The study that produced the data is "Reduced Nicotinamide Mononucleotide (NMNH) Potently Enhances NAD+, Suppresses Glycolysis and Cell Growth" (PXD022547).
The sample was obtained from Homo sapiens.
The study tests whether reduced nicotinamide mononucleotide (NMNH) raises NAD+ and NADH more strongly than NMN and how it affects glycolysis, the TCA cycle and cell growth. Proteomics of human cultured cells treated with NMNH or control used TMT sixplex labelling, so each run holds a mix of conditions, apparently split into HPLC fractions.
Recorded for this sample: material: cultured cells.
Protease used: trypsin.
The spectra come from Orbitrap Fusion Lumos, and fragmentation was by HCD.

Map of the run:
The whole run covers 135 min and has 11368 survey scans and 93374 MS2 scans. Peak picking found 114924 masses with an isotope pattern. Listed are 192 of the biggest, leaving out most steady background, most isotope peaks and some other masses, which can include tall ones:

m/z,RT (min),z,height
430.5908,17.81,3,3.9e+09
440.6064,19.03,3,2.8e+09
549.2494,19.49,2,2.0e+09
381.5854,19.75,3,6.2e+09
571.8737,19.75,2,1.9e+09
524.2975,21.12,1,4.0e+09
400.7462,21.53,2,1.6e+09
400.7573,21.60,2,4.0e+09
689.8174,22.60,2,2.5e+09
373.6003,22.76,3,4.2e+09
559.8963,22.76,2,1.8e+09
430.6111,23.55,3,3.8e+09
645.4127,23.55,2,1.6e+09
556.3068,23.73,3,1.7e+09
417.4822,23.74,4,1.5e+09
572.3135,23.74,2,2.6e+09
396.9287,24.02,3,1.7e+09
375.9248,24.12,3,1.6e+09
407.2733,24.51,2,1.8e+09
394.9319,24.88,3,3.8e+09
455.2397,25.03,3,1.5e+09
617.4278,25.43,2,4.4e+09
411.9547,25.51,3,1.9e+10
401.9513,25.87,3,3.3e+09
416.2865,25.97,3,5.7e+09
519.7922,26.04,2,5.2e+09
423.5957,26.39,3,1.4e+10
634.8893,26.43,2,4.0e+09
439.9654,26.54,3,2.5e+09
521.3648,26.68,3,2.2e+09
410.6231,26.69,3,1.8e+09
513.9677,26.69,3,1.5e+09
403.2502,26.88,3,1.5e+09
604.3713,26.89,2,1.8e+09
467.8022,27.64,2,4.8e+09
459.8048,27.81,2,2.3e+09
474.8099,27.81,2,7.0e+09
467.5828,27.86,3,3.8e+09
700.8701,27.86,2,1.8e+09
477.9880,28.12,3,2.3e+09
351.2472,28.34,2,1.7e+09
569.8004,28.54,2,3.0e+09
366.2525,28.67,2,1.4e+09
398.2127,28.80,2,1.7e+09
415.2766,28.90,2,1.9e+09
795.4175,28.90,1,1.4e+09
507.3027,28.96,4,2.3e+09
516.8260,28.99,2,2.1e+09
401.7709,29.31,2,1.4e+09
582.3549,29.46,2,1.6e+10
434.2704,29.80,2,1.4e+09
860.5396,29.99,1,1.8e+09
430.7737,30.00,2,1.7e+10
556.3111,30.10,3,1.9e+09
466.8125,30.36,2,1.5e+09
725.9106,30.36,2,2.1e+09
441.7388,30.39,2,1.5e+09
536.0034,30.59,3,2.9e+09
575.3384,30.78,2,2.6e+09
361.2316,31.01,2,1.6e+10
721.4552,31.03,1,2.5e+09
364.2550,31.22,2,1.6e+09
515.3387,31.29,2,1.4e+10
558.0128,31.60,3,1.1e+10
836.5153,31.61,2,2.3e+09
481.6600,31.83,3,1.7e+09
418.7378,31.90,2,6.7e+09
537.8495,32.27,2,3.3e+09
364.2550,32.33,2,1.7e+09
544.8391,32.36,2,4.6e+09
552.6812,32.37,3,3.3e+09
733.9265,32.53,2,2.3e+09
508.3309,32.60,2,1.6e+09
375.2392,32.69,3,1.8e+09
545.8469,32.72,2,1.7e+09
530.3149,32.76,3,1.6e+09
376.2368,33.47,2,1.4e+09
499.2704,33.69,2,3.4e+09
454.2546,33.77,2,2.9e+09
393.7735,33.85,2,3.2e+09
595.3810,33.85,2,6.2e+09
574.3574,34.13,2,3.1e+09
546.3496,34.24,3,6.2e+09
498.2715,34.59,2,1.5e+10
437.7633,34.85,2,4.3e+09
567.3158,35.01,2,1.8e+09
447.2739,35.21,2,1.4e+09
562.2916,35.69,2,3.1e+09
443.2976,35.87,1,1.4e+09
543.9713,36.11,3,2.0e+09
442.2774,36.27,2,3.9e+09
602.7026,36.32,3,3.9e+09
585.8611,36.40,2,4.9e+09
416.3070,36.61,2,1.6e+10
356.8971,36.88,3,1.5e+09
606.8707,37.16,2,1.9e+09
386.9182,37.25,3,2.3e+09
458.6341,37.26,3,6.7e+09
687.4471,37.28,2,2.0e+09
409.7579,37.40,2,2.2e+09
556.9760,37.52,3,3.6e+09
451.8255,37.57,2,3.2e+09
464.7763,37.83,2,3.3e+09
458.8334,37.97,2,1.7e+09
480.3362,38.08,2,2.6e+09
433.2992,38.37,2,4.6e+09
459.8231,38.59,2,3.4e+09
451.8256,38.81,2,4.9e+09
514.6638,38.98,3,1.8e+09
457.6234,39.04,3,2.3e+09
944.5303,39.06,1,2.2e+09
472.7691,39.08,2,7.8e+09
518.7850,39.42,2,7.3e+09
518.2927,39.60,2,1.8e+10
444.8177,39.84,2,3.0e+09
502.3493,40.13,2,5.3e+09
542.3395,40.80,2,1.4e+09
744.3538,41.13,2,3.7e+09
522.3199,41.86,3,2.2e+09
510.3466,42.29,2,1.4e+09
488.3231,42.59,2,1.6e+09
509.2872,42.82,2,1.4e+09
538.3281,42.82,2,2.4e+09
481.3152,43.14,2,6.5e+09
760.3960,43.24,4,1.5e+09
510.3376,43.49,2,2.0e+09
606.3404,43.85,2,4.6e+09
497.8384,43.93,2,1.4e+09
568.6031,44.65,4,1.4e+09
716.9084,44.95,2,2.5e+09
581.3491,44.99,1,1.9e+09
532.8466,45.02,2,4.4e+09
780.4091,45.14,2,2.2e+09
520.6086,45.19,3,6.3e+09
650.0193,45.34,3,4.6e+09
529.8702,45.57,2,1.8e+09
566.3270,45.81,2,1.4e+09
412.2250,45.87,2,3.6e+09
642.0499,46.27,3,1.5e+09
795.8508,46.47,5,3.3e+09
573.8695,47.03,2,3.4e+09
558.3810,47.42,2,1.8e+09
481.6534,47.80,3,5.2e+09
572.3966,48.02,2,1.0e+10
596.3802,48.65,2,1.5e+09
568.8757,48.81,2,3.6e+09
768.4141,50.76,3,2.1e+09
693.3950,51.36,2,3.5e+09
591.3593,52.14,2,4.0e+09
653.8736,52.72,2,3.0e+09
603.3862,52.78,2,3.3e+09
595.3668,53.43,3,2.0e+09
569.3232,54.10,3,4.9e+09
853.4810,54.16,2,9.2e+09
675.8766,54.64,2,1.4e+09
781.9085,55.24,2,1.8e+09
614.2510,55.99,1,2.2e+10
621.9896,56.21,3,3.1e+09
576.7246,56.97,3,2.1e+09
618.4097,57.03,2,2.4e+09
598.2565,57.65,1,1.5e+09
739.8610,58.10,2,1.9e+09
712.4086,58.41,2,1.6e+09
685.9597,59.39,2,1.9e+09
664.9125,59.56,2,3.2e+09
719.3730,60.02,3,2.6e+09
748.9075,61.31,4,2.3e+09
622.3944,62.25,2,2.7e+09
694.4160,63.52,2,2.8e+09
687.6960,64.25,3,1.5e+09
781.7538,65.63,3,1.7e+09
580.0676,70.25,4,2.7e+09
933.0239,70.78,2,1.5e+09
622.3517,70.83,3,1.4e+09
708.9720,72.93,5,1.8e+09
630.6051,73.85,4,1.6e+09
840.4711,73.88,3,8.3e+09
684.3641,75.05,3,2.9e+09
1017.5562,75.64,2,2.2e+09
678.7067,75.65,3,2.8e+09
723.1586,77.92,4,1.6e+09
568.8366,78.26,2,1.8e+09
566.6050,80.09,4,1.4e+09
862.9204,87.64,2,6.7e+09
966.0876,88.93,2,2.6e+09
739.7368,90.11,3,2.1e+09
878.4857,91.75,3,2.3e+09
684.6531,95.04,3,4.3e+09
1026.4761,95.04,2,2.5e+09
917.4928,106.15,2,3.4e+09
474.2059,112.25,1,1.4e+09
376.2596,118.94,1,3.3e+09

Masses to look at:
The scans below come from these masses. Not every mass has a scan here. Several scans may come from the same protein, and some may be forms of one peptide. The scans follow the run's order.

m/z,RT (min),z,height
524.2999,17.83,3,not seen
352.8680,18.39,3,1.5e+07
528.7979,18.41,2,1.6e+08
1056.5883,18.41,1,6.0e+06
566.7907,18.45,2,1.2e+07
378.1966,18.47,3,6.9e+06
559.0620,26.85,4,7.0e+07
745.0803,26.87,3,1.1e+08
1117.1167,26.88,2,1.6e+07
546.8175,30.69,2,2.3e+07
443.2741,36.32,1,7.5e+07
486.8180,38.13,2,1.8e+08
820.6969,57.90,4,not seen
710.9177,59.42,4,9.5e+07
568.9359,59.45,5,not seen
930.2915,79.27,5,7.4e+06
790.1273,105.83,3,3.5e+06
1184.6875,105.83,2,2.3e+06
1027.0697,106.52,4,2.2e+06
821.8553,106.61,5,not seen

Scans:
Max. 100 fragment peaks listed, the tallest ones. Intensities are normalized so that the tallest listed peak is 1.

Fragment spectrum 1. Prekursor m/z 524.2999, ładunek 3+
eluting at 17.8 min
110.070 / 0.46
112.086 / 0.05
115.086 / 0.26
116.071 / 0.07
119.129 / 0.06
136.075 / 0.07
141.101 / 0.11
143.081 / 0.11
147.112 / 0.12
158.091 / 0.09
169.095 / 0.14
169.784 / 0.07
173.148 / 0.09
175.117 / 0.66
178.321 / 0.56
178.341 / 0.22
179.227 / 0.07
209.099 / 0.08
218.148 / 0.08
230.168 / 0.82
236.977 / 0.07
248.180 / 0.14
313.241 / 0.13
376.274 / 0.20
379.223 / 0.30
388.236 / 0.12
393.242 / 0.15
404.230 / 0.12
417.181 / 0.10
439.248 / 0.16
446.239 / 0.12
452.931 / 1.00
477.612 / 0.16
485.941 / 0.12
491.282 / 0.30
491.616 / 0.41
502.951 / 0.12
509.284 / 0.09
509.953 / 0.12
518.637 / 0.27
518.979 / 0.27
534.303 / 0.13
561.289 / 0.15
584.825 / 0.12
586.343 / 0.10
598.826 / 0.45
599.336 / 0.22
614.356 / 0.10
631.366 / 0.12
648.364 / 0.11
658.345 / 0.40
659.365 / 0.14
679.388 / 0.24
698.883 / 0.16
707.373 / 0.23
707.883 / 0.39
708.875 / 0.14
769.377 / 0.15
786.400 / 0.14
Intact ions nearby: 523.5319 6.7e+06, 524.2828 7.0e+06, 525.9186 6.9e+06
Possible peptides:
- VDK[TMT6plex]GRQPGEVTR, probability 99%
From: Tripartite motif-containing protein 26 (TRIM26, Q12899)
Matched peaks: 112.09 (immonium R-NH3), 158.09 (y1-NH3), 175.12 (y1), 230.17 (tag ion), 393.24 (b5(2+)), 452.93 (y10(3+)), 534.30 (b8(2+)), 561.29 (y5), 598.83 (b9(2+)), 648.36 (b10(2+)), 658.35 (y6), 698.88 (b11(2+)), 769.38 (y7-NH3), 786.40 (y7)

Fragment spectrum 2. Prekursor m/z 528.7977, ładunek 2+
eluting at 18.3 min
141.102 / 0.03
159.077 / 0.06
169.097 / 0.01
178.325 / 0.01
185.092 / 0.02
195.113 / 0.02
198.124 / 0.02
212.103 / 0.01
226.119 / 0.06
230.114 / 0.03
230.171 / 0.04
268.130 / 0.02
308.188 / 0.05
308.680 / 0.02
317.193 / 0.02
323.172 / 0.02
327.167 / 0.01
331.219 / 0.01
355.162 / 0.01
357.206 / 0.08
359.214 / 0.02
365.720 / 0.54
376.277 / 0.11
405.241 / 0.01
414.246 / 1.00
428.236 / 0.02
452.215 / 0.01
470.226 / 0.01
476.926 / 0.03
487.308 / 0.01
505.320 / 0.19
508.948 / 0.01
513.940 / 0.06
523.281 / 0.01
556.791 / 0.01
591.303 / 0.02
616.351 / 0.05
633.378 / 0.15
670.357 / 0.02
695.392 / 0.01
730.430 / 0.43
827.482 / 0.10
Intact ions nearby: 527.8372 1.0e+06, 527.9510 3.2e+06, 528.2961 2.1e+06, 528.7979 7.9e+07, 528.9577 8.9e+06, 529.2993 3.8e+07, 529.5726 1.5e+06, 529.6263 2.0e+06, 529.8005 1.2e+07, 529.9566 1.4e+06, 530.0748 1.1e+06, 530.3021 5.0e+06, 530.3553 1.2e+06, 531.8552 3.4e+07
Possible peptides:
- SAAPPQEK[TMT6plex], probability 99%
From: Calpastatin (CAST, P20810)
Matched peaks: 141.10 (internal-AP-CO), 159.08 (b2), 169.10 (internal-AP), 195.11 (internal-PP), 198.12 (internal-PQ-CO), 212.10 (b3-H2O), 226.12 (internal-PQ), 230.11 (b3), 230.17 (tag ion), 323.17 (internal-PPQ), 327.17 (b4), 355.16 (internal-PQE), 357.21 (y4-NH3(2+)), 365.72 (y4(2+)), 376.28 (y1), 405.24 (y5-H2O(2+)), 414.25 (y5(2+)), 452.22 (internal-PPQE), 487.31 (y2-H2O), 505.32 (y2), 616.35 (y3-NH3), 633.38 (y3), 730.43 (y4), 827.48 (y5)

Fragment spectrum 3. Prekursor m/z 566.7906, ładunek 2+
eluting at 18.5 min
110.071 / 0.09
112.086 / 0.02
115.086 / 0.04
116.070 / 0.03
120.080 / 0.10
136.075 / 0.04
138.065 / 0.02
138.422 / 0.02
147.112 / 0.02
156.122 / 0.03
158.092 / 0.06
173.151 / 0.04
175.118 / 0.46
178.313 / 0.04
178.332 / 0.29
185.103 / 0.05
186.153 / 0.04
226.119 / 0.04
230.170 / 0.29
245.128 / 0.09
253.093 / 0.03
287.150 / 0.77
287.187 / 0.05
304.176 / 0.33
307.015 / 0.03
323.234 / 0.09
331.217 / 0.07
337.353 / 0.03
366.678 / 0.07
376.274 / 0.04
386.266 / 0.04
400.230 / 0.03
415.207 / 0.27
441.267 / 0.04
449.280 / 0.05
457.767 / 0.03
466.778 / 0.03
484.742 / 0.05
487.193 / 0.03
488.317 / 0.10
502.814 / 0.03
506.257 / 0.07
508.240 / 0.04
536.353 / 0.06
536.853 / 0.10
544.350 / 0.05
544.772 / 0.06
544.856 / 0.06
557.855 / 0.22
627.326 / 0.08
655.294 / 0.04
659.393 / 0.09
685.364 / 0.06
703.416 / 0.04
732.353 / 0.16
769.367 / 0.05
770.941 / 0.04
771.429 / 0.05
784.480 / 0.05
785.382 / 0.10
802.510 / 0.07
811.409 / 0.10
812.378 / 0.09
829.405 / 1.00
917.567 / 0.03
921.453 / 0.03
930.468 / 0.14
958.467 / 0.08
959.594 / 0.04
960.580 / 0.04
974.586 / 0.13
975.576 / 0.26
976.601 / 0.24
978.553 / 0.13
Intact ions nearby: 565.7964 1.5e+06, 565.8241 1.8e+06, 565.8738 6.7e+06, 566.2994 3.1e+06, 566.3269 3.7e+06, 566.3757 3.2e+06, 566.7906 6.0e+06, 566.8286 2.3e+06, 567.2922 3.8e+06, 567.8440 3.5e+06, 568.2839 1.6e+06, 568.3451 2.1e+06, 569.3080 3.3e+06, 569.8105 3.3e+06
Possible peptides:
- FRPPETTER, probability 95%
From: Importin-9 (IPO9, Q96P70)
Matched peaks: 112.09 (immonium R-NH3), 120.08 (immonium F), 158.09 (y1-NH3), 175.12 (y1), 287.15 (b2-NH3), 304.18 (b2), 366.68 (y6(2+)), 415.21 (b7(2+)), 484.74 (y8-NH3(2+)), 506.26 (y4), 627.33 (b5), 655.29 (internal-PPETTE), 732.35 (y6), 811.41 (b7-H2O), 829.41 (b7), 930.47 (a8), 958.47 (b8)

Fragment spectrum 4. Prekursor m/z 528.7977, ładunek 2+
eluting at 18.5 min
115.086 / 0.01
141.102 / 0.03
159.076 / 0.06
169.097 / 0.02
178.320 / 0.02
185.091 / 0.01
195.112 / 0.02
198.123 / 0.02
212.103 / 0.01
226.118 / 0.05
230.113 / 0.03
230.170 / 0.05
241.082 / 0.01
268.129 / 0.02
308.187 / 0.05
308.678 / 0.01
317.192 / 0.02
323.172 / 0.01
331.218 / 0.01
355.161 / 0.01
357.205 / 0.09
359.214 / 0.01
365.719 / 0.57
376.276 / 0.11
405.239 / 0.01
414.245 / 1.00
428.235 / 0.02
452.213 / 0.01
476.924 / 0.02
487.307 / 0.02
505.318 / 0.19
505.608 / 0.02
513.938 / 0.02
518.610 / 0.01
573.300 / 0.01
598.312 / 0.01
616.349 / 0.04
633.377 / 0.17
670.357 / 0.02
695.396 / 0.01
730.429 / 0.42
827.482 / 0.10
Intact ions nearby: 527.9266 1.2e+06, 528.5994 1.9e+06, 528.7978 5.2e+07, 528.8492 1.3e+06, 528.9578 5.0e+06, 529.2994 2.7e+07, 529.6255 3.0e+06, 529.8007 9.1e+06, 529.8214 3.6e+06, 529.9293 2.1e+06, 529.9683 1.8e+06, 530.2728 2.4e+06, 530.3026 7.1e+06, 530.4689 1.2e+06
The same precursor as scan 2 and at about the same time. The peaks in common include scan 2's b3, y1, y2, y3, y4, y4(2+), y5 and y5(2+).
Possible peptides:
- SAAPPQEK[TMT6plex], probability 99%
From: Calpastatin (CAST, P20810)
Matched peaks: 141.10 (internal-AP-CO), 159.08 (b2), 169.10 (internal-AP), 195.11 (internal-PP), 198.12 (internal-PQ-CO), 212.10 (b3-H2O), 226.12 (internal-PQ), 230.11 (b3), 230.17 (tag ion), 323.17 (internal-PPQ), 355.16 (internal-PQE), 357.21 (y4-NH3(2+)), 365.72 (y4(2+)), 376.28 (y1), 405.24 (y5-H2O(2+)), 414.25 (y5(2+)), 452.21 (internal-PPQE), 487.31 (y2-H2O), 505.32 (y2), 616.35 (y3-NH3), 633.38 (y3), 730.43 (y4), 827.48 (y5)

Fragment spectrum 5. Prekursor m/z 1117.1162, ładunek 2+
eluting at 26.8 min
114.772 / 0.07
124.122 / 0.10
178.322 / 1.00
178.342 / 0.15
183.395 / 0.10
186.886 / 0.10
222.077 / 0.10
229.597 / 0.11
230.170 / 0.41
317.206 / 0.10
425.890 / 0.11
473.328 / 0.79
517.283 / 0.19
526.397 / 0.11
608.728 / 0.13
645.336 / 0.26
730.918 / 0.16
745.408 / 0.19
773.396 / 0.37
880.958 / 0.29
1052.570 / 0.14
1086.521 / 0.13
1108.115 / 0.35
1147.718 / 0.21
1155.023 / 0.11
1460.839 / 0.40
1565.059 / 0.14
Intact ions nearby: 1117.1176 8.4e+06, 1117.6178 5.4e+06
Possible peptides:
- [TMT6plex]-SAEQQPSEK[TMT6plex]STEPK[TMT6plex], probability 90%
From: Calpastatin (CAST, P20810)
Matched peaks: 230.17 (tag ion), 317.21 (b1), 473.33 (y2), 517.28 (b3), 645.34 (b4), 730.92 (y9(2+)), 745.41 (a5), 773.40 (b5), 880.96 (b12(2+)), 1086.52 (b8), 1108.12 (precursor-H2O(2+)), 1147.72 (y6), 1460.84 (y9)

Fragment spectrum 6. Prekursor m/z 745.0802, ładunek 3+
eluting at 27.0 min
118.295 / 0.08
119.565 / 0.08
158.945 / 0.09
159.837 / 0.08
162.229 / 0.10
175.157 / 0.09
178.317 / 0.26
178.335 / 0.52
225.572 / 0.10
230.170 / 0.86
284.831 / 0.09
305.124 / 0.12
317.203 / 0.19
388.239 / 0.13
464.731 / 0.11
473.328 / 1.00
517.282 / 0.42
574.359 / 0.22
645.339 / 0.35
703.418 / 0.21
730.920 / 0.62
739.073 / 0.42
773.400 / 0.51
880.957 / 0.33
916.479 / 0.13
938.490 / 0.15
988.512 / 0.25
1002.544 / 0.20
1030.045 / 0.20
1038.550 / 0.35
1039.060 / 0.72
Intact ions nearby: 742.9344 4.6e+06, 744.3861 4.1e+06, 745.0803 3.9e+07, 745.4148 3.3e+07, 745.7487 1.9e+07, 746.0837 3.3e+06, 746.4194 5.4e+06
The same neutral mass as scan 5, at another charge and at about the same time. The peaks in common include scan 5's b1, b3, b4, b5, b12(2+), y2 and y9(2+).
Possible peptides:
- [TMT6plex]-SAEQQPSEK[TMT6plex]STEPK[TMT6plex], probability 99%
From: Calpastatin (CAST, P20810)
Matched peaks: 230.17 (tag ion), 317.20 (b1), 388.24 (b2), 473.33 (y2), 517.28 (b3), 574.36 (y6(2+)), 645.34 (b4), 703.42 (y4), 730.92 (y9(2+)), 739.07 (precursor-H2O(3+)), 773.40 (b5), 880.96 (b12(2+))

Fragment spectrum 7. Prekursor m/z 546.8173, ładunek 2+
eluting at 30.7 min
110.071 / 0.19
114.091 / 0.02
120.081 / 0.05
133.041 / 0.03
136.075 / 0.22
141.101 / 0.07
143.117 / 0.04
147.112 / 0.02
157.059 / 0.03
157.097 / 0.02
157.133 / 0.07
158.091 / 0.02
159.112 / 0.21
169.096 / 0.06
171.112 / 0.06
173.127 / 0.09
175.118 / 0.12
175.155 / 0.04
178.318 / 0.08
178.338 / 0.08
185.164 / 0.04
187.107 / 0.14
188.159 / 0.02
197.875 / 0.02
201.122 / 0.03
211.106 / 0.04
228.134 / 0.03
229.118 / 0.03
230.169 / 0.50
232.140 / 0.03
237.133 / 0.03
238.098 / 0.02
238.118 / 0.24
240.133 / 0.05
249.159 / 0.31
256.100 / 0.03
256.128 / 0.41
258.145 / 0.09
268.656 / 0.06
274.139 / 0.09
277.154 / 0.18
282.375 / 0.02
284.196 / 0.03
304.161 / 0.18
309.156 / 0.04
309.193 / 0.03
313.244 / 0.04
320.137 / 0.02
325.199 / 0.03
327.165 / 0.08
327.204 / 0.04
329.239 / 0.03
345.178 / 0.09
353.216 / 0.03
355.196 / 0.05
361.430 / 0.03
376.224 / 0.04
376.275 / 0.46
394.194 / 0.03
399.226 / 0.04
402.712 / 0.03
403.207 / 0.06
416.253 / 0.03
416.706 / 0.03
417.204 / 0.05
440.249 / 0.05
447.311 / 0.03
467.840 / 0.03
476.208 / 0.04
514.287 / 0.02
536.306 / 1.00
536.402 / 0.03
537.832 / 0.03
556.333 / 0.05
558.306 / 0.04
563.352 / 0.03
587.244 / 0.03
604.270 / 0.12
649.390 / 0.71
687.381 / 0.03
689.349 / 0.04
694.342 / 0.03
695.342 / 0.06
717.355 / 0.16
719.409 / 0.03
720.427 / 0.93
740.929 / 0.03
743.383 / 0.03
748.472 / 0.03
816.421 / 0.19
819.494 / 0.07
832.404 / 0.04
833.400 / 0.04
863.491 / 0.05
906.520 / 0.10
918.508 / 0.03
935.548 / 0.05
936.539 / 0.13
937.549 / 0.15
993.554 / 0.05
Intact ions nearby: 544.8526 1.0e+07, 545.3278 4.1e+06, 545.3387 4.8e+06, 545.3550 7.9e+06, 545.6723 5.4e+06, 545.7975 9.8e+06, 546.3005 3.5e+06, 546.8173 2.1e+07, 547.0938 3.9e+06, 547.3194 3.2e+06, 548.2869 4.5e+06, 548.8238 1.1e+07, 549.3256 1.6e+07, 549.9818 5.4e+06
Possible peptides:
- VSSVALC[Carbamidomethyl]K[TMT6plex], probability 99%
From: Importin-9 (IPO9, Q96P70)
Matched peaks: 133.04 (immonium C(cam)), 143.12 (internal-VA-CO), 159.11 (a2), 169.10 (b2-H2O), 171.11 (internal-VA), 187.11 (b2), 230.17 (tag ion), 240.13 (internal-SVA-H2O), 256.13 (b3-H2O), 258.15 (internal-SVA), 274.14 (b3), 284.20 (internal-VAL), 345.18 (internal-SSVA), 355.20 (b4-H2O), 376.28 (y1), 536.31 (y2), 649.39 (y3), 717.36 (b7), 720.43 (y4), 819.49 (y5), 906.52 (y6), 993.55 (y7)

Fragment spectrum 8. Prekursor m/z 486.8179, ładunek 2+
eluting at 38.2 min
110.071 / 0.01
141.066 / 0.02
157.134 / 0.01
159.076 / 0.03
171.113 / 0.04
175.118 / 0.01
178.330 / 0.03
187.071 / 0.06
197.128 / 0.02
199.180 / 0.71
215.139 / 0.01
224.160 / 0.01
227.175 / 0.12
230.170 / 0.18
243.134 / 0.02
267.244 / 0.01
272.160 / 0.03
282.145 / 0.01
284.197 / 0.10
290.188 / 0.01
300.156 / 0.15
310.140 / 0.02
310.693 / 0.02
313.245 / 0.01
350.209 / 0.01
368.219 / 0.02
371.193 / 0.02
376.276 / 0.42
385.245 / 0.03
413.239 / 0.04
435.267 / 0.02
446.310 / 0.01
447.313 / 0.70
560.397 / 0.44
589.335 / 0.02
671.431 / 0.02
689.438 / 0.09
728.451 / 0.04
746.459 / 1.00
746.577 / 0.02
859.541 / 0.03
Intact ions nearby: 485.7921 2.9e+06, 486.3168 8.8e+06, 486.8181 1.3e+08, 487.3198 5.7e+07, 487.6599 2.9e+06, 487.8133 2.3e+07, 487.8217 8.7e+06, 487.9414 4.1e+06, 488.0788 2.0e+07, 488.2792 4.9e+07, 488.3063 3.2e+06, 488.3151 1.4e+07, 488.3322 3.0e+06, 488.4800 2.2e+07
Possible peptides: no confident match

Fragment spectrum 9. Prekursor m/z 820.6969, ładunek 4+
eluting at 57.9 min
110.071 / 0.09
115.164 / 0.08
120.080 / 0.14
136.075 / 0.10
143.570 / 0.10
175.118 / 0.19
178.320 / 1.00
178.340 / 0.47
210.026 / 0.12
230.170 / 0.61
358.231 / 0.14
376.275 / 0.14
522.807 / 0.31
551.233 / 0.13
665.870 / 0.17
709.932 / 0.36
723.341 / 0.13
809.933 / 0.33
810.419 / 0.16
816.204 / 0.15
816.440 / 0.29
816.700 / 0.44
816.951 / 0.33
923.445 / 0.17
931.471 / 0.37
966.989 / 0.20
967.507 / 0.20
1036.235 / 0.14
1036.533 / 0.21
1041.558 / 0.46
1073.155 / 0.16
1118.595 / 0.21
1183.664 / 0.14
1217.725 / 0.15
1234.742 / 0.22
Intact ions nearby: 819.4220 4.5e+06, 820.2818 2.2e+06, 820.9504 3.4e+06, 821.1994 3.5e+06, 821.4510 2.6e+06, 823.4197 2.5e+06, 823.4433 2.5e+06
Possible peptides:
- [TMT6plex]-VLFRPSDTANSSNQDALSSNTSLK[TMT6plex]LR, probability 90%
From: ER membrane protein complex subunit 5 (MMGT1, Q8N4V1)
Matched peaks: 120.08 (immonium F), 175.12 (y1), 230.17 (tag ion), 522.81 (b7(2+)), 665.87 (b10(2+)), 709.93 (y11(2+)), 809.93 (b13(2+)), 816.20 (precursor-H2O(4+)), 816.44 (precursor-NH3(4+)), 931.47 (b15(2+)), 966.99 (b16(2+)), 1118.60 (y19(2+)), 1217.73 (y9-NH3), 1234.74 (y9)

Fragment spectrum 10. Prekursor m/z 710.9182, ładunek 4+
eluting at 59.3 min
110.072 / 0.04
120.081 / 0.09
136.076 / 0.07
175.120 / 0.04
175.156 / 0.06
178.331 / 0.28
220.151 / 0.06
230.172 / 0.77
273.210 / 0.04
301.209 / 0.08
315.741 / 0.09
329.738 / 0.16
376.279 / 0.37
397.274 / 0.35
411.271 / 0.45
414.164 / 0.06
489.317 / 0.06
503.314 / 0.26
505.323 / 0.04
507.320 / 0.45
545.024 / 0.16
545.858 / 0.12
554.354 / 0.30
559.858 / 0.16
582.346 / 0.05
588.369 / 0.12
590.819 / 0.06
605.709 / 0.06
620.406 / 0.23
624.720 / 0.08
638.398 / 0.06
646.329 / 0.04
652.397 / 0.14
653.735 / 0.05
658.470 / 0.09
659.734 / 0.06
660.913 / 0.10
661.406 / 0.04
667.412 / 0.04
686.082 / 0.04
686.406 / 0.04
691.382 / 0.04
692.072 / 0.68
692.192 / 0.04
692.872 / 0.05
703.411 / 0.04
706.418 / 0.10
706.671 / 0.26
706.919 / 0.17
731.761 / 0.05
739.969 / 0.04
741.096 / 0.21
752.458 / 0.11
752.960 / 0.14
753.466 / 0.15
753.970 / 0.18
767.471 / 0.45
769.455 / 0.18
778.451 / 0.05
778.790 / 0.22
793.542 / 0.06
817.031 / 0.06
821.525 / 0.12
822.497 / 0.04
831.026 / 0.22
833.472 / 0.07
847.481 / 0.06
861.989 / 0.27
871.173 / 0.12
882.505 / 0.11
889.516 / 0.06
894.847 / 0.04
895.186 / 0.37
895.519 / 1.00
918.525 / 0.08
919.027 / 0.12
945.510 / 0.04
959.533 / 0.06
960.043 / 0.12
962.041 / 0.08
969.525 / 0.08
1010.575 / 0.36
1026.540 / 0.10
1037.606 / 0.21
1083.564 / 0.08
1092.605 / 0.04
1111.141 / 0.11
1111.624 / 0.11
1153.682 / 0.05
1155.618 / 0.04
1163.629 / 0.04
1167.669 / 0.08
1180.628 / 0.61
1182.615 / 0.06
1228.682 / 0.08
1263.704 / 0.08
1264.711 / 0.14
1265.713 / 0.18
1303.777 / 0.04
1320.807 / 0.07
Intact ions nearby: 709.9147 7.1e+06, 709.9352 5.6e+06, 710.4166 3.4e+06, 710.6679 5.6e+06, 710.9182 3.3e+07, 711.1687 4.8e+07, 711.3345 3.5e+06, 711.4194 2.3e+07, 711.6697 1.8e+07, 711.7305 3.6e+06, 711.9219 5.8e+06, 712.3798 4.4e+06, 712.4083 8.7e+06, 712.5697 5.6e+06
Possible peptides:
- [TMT6plex]-AK[TMT6plex]YPSLGQK[TMT6plex]PGGSDFLMK[TMT6plex], probability 99%
From: Alpha-endosulfine (ENSA, O43768)
Matched peaks: 120.08 (immonium F), 136.08 (immonium Y), 230.17 (tag ion), 273.21 (a1), 301.21 (b1), 329.74 (b2(2+)), 376.28 (y1), 411.27 (b3(2+)), 414.16 (internal-PGGSD), 503.31 (b5(2+)), 507.32 (y2), 554.35 (b9(3+)), 559.86 (b6(2+)), 588.37 (b7(2+)), 590.82 (y9(2+)), 605.71 (b11(3+)), 620.41 (y3), 624.72 (b12(3+)), 652.40 (b8(2+)), 653.74 (b13(3+)), 658.47 (b2), 692.07 (b14(3+)), 706.42 (precursor-H2O(4+)), 706.67 (precursor-NH3(4+)), 706.92 (precursor-NH3(4+) 13C), 741.10 (b15(3+)), 767.47 (y4), 769.46 (y10(2+)), 778.79 (b16(3+)), 793.54 (a3), 821.53 (b3), 831.03 (b9(2+)), 833.47 (y11(2+)), 861.99 (y12(2+)), 882.51 (y5), 918.53 (y13(2+)), 919.03 (y13(2+) 13C), 962.04 (y14(2+)), 969.53 (y6), 1010.58 (y15(2+)), 1037.61 (b14(2+)), 1083.56 (y8), 1111.14 (b15(2+)), 1167.67 (b16(2+)), 1180.63 (y9), 1303.78 (b8)

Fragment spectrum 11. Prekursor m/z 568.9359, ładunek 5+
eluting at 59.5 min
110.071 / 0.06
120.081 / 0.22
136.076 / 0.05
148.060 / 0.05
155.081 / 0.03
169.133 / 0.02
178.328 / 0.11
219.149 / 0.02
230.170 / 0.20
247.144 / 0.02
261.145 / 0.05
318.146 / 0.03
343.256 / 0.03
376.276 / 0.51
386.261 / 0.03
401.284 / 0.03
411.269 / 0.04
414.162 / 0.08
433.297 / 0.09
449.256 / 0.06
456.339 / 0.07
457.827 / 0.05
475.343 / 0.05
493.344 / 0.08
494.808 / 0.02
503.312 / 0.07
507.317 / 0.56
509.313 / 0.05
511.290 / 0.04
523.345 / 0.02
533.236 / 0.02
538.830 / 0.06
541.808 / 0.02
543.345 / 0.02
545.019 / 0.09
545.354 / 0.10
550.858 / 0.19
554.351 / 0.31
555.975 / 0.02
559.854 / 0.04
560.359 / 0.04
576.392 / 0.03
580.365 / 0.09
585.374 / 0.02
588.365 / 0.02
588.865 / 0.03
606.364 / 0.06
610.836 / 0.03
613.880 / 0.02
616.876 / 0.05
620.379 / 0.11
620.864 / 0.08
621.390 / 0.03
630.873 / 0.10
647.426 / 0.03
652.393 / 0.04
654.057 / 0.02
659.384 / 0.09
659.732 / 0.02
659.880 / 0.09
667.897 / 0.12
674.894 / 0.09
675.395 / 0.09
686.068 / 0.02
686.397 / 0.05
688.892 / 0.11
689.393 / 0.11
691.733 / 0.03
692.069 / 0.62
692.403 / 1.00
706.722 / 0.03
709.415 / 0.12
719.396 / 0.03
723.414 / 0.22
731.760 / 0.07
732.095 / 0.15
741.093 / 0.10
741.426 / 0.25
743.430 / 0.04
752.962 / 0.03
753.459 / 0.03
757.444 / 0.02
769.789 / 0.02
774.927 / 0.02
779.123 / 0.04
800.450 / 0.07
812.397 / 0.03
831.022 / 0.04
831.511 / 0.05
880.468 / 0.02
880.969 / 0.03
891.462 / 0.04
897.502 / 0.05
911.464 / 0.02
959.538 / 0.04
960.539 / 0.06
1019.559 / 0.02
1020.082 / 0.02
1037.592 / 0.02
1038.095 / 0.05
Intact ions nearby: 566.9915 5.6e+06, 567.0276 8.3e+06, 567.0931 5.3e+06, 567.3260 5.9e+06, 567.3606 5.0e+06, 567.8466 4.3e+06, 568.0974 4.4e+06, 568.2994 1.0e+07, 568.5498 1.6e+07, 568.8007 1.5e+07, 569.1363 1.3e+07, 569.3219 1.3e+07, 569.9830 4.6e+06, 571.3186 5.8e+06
Same neutral mass as scan 10, at another charge and at about the same time. The peaks in common include scan 10's b8(2+), b9(2+), b9(3+), b14(2+), b14(3+), b15(3+), y1 and y2.
Possible peptides:
- [TMT6plex]-AK[TMT6plex]YPSLGQK[TMT6plex]PGGSDFLMK[TMT6plex], probability 99%
From: Alpha-endosulfine (ENSA, O43768)
Matched peaks: 120.08 (immonium F), 136.08 (immonium Y), 230.17 (tag ion), 376.28 (y1), 411.27 (b3(2+)), 414.16 (internal-PGGSD), 503.31 (b5(2+)), 507.32 (y2), 543.35 (internal-GQK[TMT6plex]), 554.35 (b9(3+)), 559.85 (b6(2+)), 560.36 (b6(2+) 13C), 588.37 (b7(2+)), 588.87 (b7(2+) 13C), 652.39 (b8(2+)), 692.07 (b14(3+)), 692.40 (b14(3+) 13C), 741.09 (b15(3+)), 741.43 (b15(3+) 13C), 831.02 (b9(2+)), 1037.59 (b14(2+)), 1038.10 (b14(2+) 13C)

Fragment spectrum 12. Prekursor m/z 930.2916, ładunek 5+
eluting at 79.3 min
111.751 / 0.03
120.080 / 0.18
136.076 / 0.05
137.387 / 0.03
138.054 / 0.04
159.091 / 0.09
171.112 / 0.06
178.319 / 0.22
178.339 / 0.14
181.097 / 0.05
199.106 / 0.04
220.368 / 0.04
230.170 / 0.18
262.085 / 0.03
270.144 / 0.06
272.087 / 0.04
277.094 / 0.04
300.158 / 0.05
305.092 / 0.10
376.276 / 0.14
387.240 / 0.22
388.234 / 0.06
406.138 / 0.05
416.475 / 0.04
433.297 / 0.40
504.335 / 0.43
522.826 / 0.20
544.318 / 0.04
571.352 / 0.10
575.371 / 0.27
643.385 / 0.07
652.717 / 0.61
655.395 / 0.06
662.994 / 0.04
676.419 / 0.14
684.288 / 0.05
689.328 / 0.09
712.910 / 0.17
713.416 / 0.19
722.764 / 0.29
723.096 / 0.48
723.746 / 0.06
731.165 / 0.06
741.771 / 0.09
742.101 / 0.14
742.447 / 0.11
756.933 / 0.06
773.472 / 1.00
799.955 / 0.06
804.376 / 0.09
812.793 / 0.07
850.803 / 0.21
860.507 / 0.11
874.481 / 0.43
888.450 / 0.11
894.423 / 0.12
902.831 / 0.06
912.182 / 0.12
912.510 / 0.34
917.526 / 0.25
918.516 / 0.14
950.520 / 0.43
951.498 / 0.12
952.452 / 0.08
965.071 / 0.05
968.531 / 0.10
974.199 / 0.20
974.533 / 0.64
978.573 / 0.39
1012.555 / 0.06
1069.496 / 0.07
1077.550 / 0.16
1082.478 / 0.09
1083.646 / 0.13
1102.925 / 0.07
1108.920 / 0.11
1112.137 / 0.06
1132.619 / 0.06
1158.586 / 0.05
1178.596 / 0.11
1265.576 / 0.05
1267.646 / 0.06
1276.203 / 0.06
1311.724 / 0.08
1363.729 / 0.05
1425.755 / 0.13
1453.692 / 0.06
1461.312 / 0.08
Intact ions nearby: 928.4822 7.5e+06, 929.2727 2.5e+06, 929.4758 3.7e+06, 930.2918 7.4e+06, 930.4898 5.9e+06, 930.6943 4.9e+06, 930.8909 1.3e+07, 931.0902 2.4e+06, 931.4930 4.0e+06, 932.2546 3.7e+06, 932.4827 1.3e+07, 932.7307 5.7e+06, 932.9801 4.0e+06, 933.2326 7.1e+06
Possible peptides:
- [TMT6plex]-K[TMT6plex]EGITGPPADSSK[TMT6plex]PIGPDDAIDALSSDFTC[Carbamidomethyl]GSPTAAGK[TMT6plex], probability 99%
From: Calpastatin (CAST, P20810)
Matched peaks: 120.08 (immonium F), 171.11 (internal-GI), 181.10 (internal-PT-H2O), 199.11 (internal-PT), 230.17 (tag ion), 262.09 (internal-TC[Carbamidomethyl]), 270.14 (internal-PTA), 300.16 (internal-EGI), 305.09 (internal-C[Carbamidomethyl]GS), 376.28 (y1), 387.24 (y6(2+)), 406.14 (internal-TC[Carbamidomethyl]GS), 433.30 (y2), 504.34 (y3), 522.83 (b6(2+)), 571.35 (b7(2+)), 575.37 (y4), 652.72 (b13(3+)), 655.40 (b9(2+)), 676.42 (y5), 712.91 (b10(2+)), 713.42 (b10(2+) 13C), 722.76 (b15(3+)), 723.10 (b15(3+) 13C), 741.77 (b16(3+)), 742.10 (b16(3+) 13C), 773.47 (y6), 850.80 (b19(3+)), 860.51 (y7), 874.48 (b20(3+)), 912.18 (b21(3+)), 912.51 (b21(3+) 13C), 917.53 (y8), 950.52 (b22(3+)), 974.20 (b23(3+)), 974.53 (b23(3+) 13C), 978.57 (b13(2+)), 1077.55 (y9), 1083.65 (b15(2+)), 1178.60 (y10)

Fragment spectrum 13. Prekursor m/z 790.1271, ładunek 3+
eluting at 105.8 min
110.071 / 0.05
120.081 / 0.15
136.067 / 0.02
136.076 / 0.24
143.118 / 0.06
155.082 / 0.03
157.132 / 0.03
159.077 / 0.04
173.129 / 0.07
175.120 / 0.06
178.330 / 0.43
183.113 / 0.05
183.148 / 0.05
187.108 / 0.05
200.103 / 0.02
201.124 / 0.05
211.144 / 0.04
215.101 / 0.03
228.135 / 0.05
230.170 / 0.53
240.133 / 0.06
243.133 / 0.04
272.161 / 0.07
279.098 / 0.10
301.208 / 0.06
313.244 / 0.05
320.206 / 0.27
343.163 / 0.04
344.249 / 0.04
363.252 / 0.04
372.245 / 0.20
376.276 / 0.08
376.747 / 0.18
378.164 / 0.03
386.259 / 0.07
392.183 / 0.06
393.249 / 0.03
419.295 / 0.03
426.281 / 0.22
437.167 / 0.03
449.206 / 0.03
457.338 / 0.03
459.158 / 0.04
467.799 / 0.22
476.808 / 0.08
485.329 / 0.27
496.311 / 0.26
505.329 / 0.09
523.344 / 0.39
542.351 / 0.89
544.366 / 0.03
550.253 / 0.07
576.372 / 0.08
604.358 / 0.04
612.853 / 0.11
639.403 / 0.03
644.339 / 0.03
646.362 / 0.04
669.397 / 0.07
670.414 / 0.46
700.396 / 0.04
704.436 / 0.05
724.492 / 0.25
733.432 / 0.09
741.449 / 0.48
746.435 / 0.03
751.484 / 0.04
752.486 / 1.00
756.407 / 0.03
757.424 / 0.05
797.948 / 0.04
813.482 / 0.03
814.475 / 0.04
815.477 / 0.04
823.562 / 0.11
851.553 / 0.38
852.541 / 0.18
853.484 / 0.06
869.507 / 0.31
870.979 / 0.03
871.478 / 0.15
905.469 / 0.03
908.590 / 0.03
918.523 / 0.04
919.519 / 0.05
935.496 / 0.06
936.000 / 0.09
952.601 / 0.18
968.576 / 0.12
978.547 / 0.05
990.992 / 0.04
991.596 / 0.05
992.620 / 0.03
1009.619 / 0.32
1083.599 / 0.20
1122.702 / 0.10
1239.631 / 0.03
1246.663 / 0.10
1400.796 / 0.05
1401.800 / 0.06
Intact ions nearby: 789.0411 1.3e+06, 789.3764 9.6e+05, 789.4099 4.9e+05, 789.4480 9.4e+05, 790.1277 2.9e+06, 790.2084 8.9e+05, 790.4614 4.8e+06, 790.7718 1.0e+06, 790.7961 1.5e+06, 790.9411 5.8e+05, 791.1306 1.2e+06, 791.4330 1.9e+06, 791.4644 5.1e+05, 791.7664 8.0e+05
Possible peptides:
- [TMT6plex]-AALGPLVTGLYDVQAFK[TMT6plex]F, probability 99%
From: Uridine 5'-monophosphate synthase (UMPS, P11172)
Matched peaks: 120.08 (immonium F), 136.08 (immonium Y), 155.08 (internal-GP), 159.08 (internal-TG), 173.13 (internal-VT-CO), 183.11 (internal-VT-H2O), 183.15 (internal-PL-CO), 187.11 (internal-DV-CO), 200.10 (internal-QA), 201.12 (internal-VT), 211.14 (internal-PL), 215.10 (internal-DV), 228.14 (internal-VQ), 230.17 (tag ion), 272.16 (internal-TGL), 279.10 (internal-YD), 301.21 (b1), 343.16 (internal-DVQ), 344.25 (a2), 372.25 (b2), 378.16 (internal-YDV), 392.18 (internal-LYD), 449.21 (internal-GLYD), 457.34 (a3), 485.33 (b3), 505.33 (y2-H2O), 523.34 (y2), 542.35 (b4), 576.37 (internal-AFK[TMT6plex]), 639.40 (b5), 670.41 (y3), 724.49 (a6), 741.45 (y4), 752.49 (b6), 823.56 (a7), 851.55 (b7), 869.51 (y5), 952.60 (b8), 968.58 (y6), 1009.62 (b9), 1083.60 (y7), 1122.70 (b10), 1246.66 (y8), 1400.80 (b12), 1401.80 (b12 13C)

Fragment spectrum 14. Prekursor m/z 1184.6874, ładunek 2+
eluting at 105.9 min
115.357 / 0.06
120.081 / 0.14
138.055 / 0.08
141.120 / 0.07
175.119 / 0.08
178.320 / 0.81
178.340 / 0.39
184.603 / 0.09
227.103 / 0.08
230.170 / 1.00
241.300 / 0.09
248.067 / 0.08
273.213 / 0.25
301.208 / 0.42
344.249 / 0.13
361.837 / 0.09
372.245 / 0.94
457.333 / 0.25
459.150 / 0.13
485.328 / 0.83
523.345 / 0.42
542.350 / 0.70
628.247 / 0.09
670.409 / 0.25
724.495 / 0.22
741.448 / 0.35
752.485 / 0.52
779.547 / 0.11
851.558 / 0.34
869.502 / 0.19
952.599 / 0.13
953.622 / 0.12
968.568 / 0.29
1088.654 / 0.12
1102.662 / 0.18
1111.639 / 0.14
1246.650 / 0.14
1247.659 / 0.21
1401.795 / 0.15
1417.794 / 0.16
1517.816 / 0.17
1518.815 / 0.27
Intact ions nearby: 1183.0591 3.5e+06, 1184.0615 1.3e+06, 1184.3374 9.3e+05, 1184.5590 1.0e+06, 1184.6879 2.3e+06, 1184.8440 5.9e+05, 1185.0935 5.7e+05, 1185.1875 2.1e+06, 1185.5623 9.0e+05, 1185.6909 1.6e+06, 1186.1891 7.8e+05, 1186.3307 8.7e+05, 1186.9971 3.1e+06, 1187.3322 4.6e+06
The same neutral mass as scan 13, at another charge and at about the same time. Recurring here: that scan's b7, b8, y2, y3, y4, y5, y6 and y8.
Possible peptides:
- [TMT6plex]-AALGPLVTGLYDVQAFK[TMT6plex]F, probability 99%
From: Uridine 5'-monophosphate synthase (UMPS, P11172)
Matched peaks: 120.08 (immonium F), 230.17 (tag ion), 273.21 (a1), 301.21 (b1), 344.25 (a2), 372.25 (b2), 457.33 (a3), 485.33 (b3), 523.35 (y2), 542.35 (b4), 670.41 (y3), 724.50 (a6), 741.45 (y4), 752.49 (b6), 851.56 (b7), 869.50 (y5), 952.60 (b8), 968.57 (y6), 1246.65 (y8), 1247.66 (y8 13C), 1517.82 (y11), 1518.82 (y11 13C)

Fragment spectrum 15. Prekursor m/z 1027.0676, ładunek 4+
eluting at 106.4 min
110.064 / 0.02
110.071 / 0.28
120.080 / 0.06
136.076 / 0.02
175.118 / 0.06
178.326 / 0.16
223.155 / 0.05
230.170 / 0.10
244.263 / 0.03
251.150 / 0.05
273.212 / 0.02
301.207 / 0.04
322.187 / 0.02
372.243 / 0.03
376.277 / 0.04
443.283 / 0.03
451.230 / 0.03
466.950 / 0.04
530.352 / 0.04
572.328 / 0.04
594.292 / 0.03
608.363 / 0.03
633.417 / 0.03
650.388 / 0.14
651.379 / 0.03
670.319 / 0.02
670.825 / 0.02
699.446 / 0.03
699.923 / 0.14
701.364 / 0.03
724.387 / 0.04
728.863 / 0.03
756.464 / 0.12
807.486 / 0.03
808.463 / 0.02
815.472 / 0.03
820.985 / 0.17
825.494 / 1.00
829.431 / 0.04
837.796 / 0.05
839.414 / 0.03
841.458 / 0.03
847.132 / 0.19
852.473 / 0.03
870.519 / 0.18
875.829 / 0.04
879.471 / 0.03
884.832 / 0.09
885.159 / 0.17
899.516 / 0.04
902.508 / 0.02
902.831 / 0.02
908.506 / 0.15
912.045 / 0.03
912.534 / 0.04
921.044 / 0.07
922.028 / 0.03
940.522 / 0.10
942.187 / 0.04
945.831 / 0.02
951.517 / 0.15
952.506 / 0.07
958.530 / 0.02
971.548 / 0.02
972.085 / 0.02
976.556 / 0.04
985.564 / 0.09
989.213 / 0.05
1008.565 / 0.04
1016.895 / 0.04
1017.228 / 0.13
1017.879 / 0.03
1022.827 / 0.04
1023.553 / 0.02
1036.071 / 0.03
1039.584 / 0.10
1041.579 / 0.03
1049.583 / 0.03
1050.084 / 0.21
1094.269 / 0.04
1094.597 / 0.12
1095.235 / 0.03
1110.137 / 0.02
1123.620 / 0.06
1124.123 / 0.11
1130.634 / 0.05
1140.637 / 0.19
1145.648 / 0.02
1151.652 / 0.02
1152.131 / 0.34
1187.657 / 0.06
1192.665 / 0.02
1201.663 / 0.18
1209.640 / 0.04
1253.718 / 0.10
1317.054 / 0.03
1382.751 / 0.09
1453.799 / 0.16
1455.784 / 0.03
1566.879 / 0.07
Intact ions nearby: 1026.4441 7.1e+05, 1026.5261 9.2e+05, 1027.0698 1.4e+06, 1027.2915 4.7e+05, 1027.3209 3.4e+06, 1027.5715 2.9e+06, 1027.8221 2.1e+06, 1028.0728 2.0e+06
Possible peptides:
- [TMT6plex]-AAAEEQIK[TMT6plex]VLEVTEEFGVHLAELTVDPQGALAIR, probability 99%
From: Importin-9 (IPO9, Q96P70)
Matched peaks: 110.07 (immonium H), 120.08 (immonium F), 175.12 (y1), 223.16 (internal-HL-CO), 230.17 (tag ion), 251.15 (internal-HL), 273.21 (a1), 301.21 (b1), 322.19 (internal-HLA), 372.24 (b2), 443.28 (b3), 451.23 (internal-HLAE), 572.33 (b4), 650.39 (b8(2+)), 699.92 (b9(2+)), 701.36 (b5), 756.46 (b10(2+)), 808.46 (y8-NH3), 820.99 (b11(2+)), 825.49 (y8), 829.43 (b6), 847.13 (b19(3+)), 852.47 (y16(2+)), 870.52 (b12(2+)), 884.83 (b20(3+)), 885.16 (b20(3+) 13C), 908.51 (b21(3+)), 912.05 (b13-H2O(2+)), 912.53 (b13-NH3(2+)), 921.04 (b13(2+)), 940.52 (y9), 951.52 (b22(3+)), 976.56 (b14-H2O(2+)), 985.56 (b14(2+)), 989.21 (b23(3+)), 1039.58 (y10), 1041.58 (b15-NH3(2+)), 1050.08 (b15(2+)), 1094.27 (b26(3+)), 1094.60 (b26(3+) 13C), 1123.62 (b16(2+)), 1124.12 (b16(2+) 13C), 1140.64 (y11), 1152.13 (b17(2+)), 1192.67 (b18-H2O(2+)), 1201.66 (b18(2+)), 1253.72 (y12), 1453.80 (y14), 1566.88 (y15)

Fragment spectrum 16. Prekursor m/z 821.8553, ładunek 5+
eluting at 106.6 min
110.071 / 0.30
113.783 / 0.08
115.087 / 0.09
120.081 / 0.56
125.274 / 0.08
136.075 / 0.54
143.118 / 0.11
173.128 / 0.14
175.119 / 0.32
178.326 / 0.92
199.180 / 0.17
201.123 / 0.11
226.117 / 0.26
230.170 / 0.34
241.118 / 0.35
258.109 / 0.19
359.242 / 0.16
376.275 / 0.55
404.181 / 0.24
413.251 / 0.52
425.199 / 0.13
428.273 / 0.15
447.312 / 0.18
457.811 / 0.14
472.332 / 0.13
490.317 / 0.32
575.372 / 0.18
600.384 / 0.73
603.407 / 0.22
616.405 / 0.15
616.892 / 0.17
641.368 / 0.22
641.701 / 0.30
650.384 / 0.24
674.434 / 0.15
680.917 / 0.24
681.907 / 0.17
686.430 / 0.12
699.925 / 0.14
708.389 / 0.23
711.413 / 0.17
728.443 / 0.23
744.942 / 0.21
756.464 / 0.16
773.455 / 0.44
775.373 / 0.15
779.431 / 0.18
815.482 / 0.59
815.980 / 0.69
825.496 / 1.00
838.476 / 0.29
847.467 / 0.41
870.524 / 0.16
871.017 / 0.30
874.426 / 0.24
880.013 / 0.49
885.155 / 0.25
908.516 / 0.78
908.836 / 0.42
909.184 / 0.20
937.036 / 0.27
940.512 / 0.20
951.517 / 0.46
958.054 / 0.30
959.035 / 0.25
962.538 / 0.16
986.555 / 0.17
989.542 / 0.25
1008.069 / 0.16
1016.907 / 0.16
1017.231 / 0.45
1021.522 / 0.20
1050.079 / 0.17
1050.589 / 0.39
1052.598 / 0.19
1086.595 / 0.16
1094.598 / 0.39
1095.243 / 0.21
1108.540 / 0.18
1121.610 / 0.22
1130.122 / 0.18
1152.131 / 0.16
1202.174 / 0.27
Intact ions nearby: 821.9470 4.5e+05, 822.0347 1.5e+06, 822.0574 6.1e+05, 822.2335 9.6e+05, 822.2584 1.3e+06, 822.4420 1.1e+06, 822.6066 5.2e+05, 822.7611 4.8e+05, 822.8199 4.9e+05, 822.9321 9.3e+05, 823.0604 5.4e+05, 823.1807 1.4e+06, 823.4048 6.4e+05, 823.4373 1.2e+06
The same neutral mass as scan 15, at another charge and at about the same time. Shared peaks include that scan's b12(2+), b15(2+), b17(2+), b21(3+), b22(3+), y1, y8 and y9.
Possible peptides:
- [TMT6plex]-AAAEEQIK[TMT6plex]VLEVTEEFGVHLAELTVDPQGALAIR, probability 90%
From: Importin-9 (IPO9, Q96P70)
Matched peaks: 110.07 (immonium H), 120.08 (immonium F), 175.12 (y1), 230.17 (tag ion), 359.24 (y3), 413.25 (y8(2+)), 472.33 (y4), 600.38 (y6), 650.38 (b8(2+)), 699.93 (b9(2+)), 711.41 (y7-NH3), 728.44 (y7), 756.46 (b10(2+)), 825.50 (y8), 870.52 (b12(2+)), 908.52 (b21(3+)), 940.51 (y9), 951.52 (b22(3+)), 1050.08 (b15(2+)), 1050.59 (b15(2+) 13C), 1152.13 (b17(2+))

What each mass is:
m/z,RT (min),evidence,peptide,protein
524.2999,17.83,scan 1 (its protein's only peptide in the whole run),VDK[TMT6plex]GRQPGEVTR,TRIM26 (rests on one peptide)
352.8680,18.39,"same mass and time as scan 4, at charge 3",SAAPPQEK[TMT6plex],CAST
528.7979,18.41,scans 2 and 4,SAAPPQEK[TMT6plex],CAST
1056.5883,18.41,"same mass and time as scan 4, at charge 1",SAAPPQEK[TMT6plex],CAST
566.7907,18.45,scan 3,FRPPETTER,IPO9
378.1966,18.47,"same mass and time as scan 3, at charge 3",FRPPETTER,IPO9
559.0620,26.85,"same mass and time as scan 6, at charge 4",[TMT6plex]-SAEQQPSEK[TMT6plex]STEPK[TMT6plex],CAST
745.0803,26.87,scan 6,[TMT6plex]-SAEQQPSEK[TMT6plex]STEPK[TMT6plex],CAST
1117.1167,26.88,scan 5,[TMT6plex]-SAEQQPSEK[TMT6plex]STEPK[TMT6plex],CAST
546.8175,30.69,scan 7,VSSVALC[Carbamidomethyl]K[TMT6plex],IPO9
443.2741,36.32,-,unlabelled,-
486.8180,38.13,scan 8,unlabelled,-
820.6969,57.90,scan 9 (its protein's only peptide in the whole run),[TMT6plex]-VLFRPSDTANSSNQDALSSNTSLK[TMT6plex]LR,MMGT1 (rests on one peptide)
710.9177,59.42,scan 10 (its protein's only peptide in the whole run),[TMT6plex]-AK[TMT6plex]YPSLGQK[TMT6plex]PGGSDFLMK[TMT6plex],ENSA (rests on one peptide)
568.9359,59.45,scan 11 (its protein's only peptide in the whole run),[TMT6plex]-AK[TMT6plex]YPSLGQK[TMT6plex]PGGSDFLMK[TMT6plex],ENSA (rests on one peptide)
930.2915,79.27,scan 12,[TMT6plex]-K[TMT6plex]EGITGPPADSSK[TMT6plex]PIGPDDAIDALSSDFTC[Carbamidomethyl]GSPTAAGK[TMT6plex],CAST
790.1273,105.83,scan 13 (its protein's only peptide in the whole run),[TMT6plex]-AALGPLVTGLYDVQAFK[TMT6plex]F,UMPS (rests on one peptide)
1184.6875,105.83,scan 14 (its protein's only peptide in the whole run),[TMT6plex]-AALGPLVTGLYDVQAFK[TMT6plex]F,UMPS (rests on one peptide)
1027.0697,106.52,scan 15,[TMT6plex]-AAAEEQIK[TMT6plex]VLEVTEEFGVHLAELTVDPQGALAIR,IPO9
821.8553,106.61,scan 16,[TMT6plex]-AAAEEQIK[TMT6plex]VLEVTEEFGVHLAELTVDPQGALAIR,IPO9

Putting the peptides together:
- Scans 2, 4, 5, 6 and 12: 3 peptides of Calpastatin (CAST, P20810). These scans cover residues 87-100, 212-249 and 270-277 of its 708 residues.
- Scans 3, 7, 15 and 16: 3 peptides of Importin-9 (IPO9, Q96P70). These scans cover residues 41-74, 96-104 and 858-865 of its 1041 residues.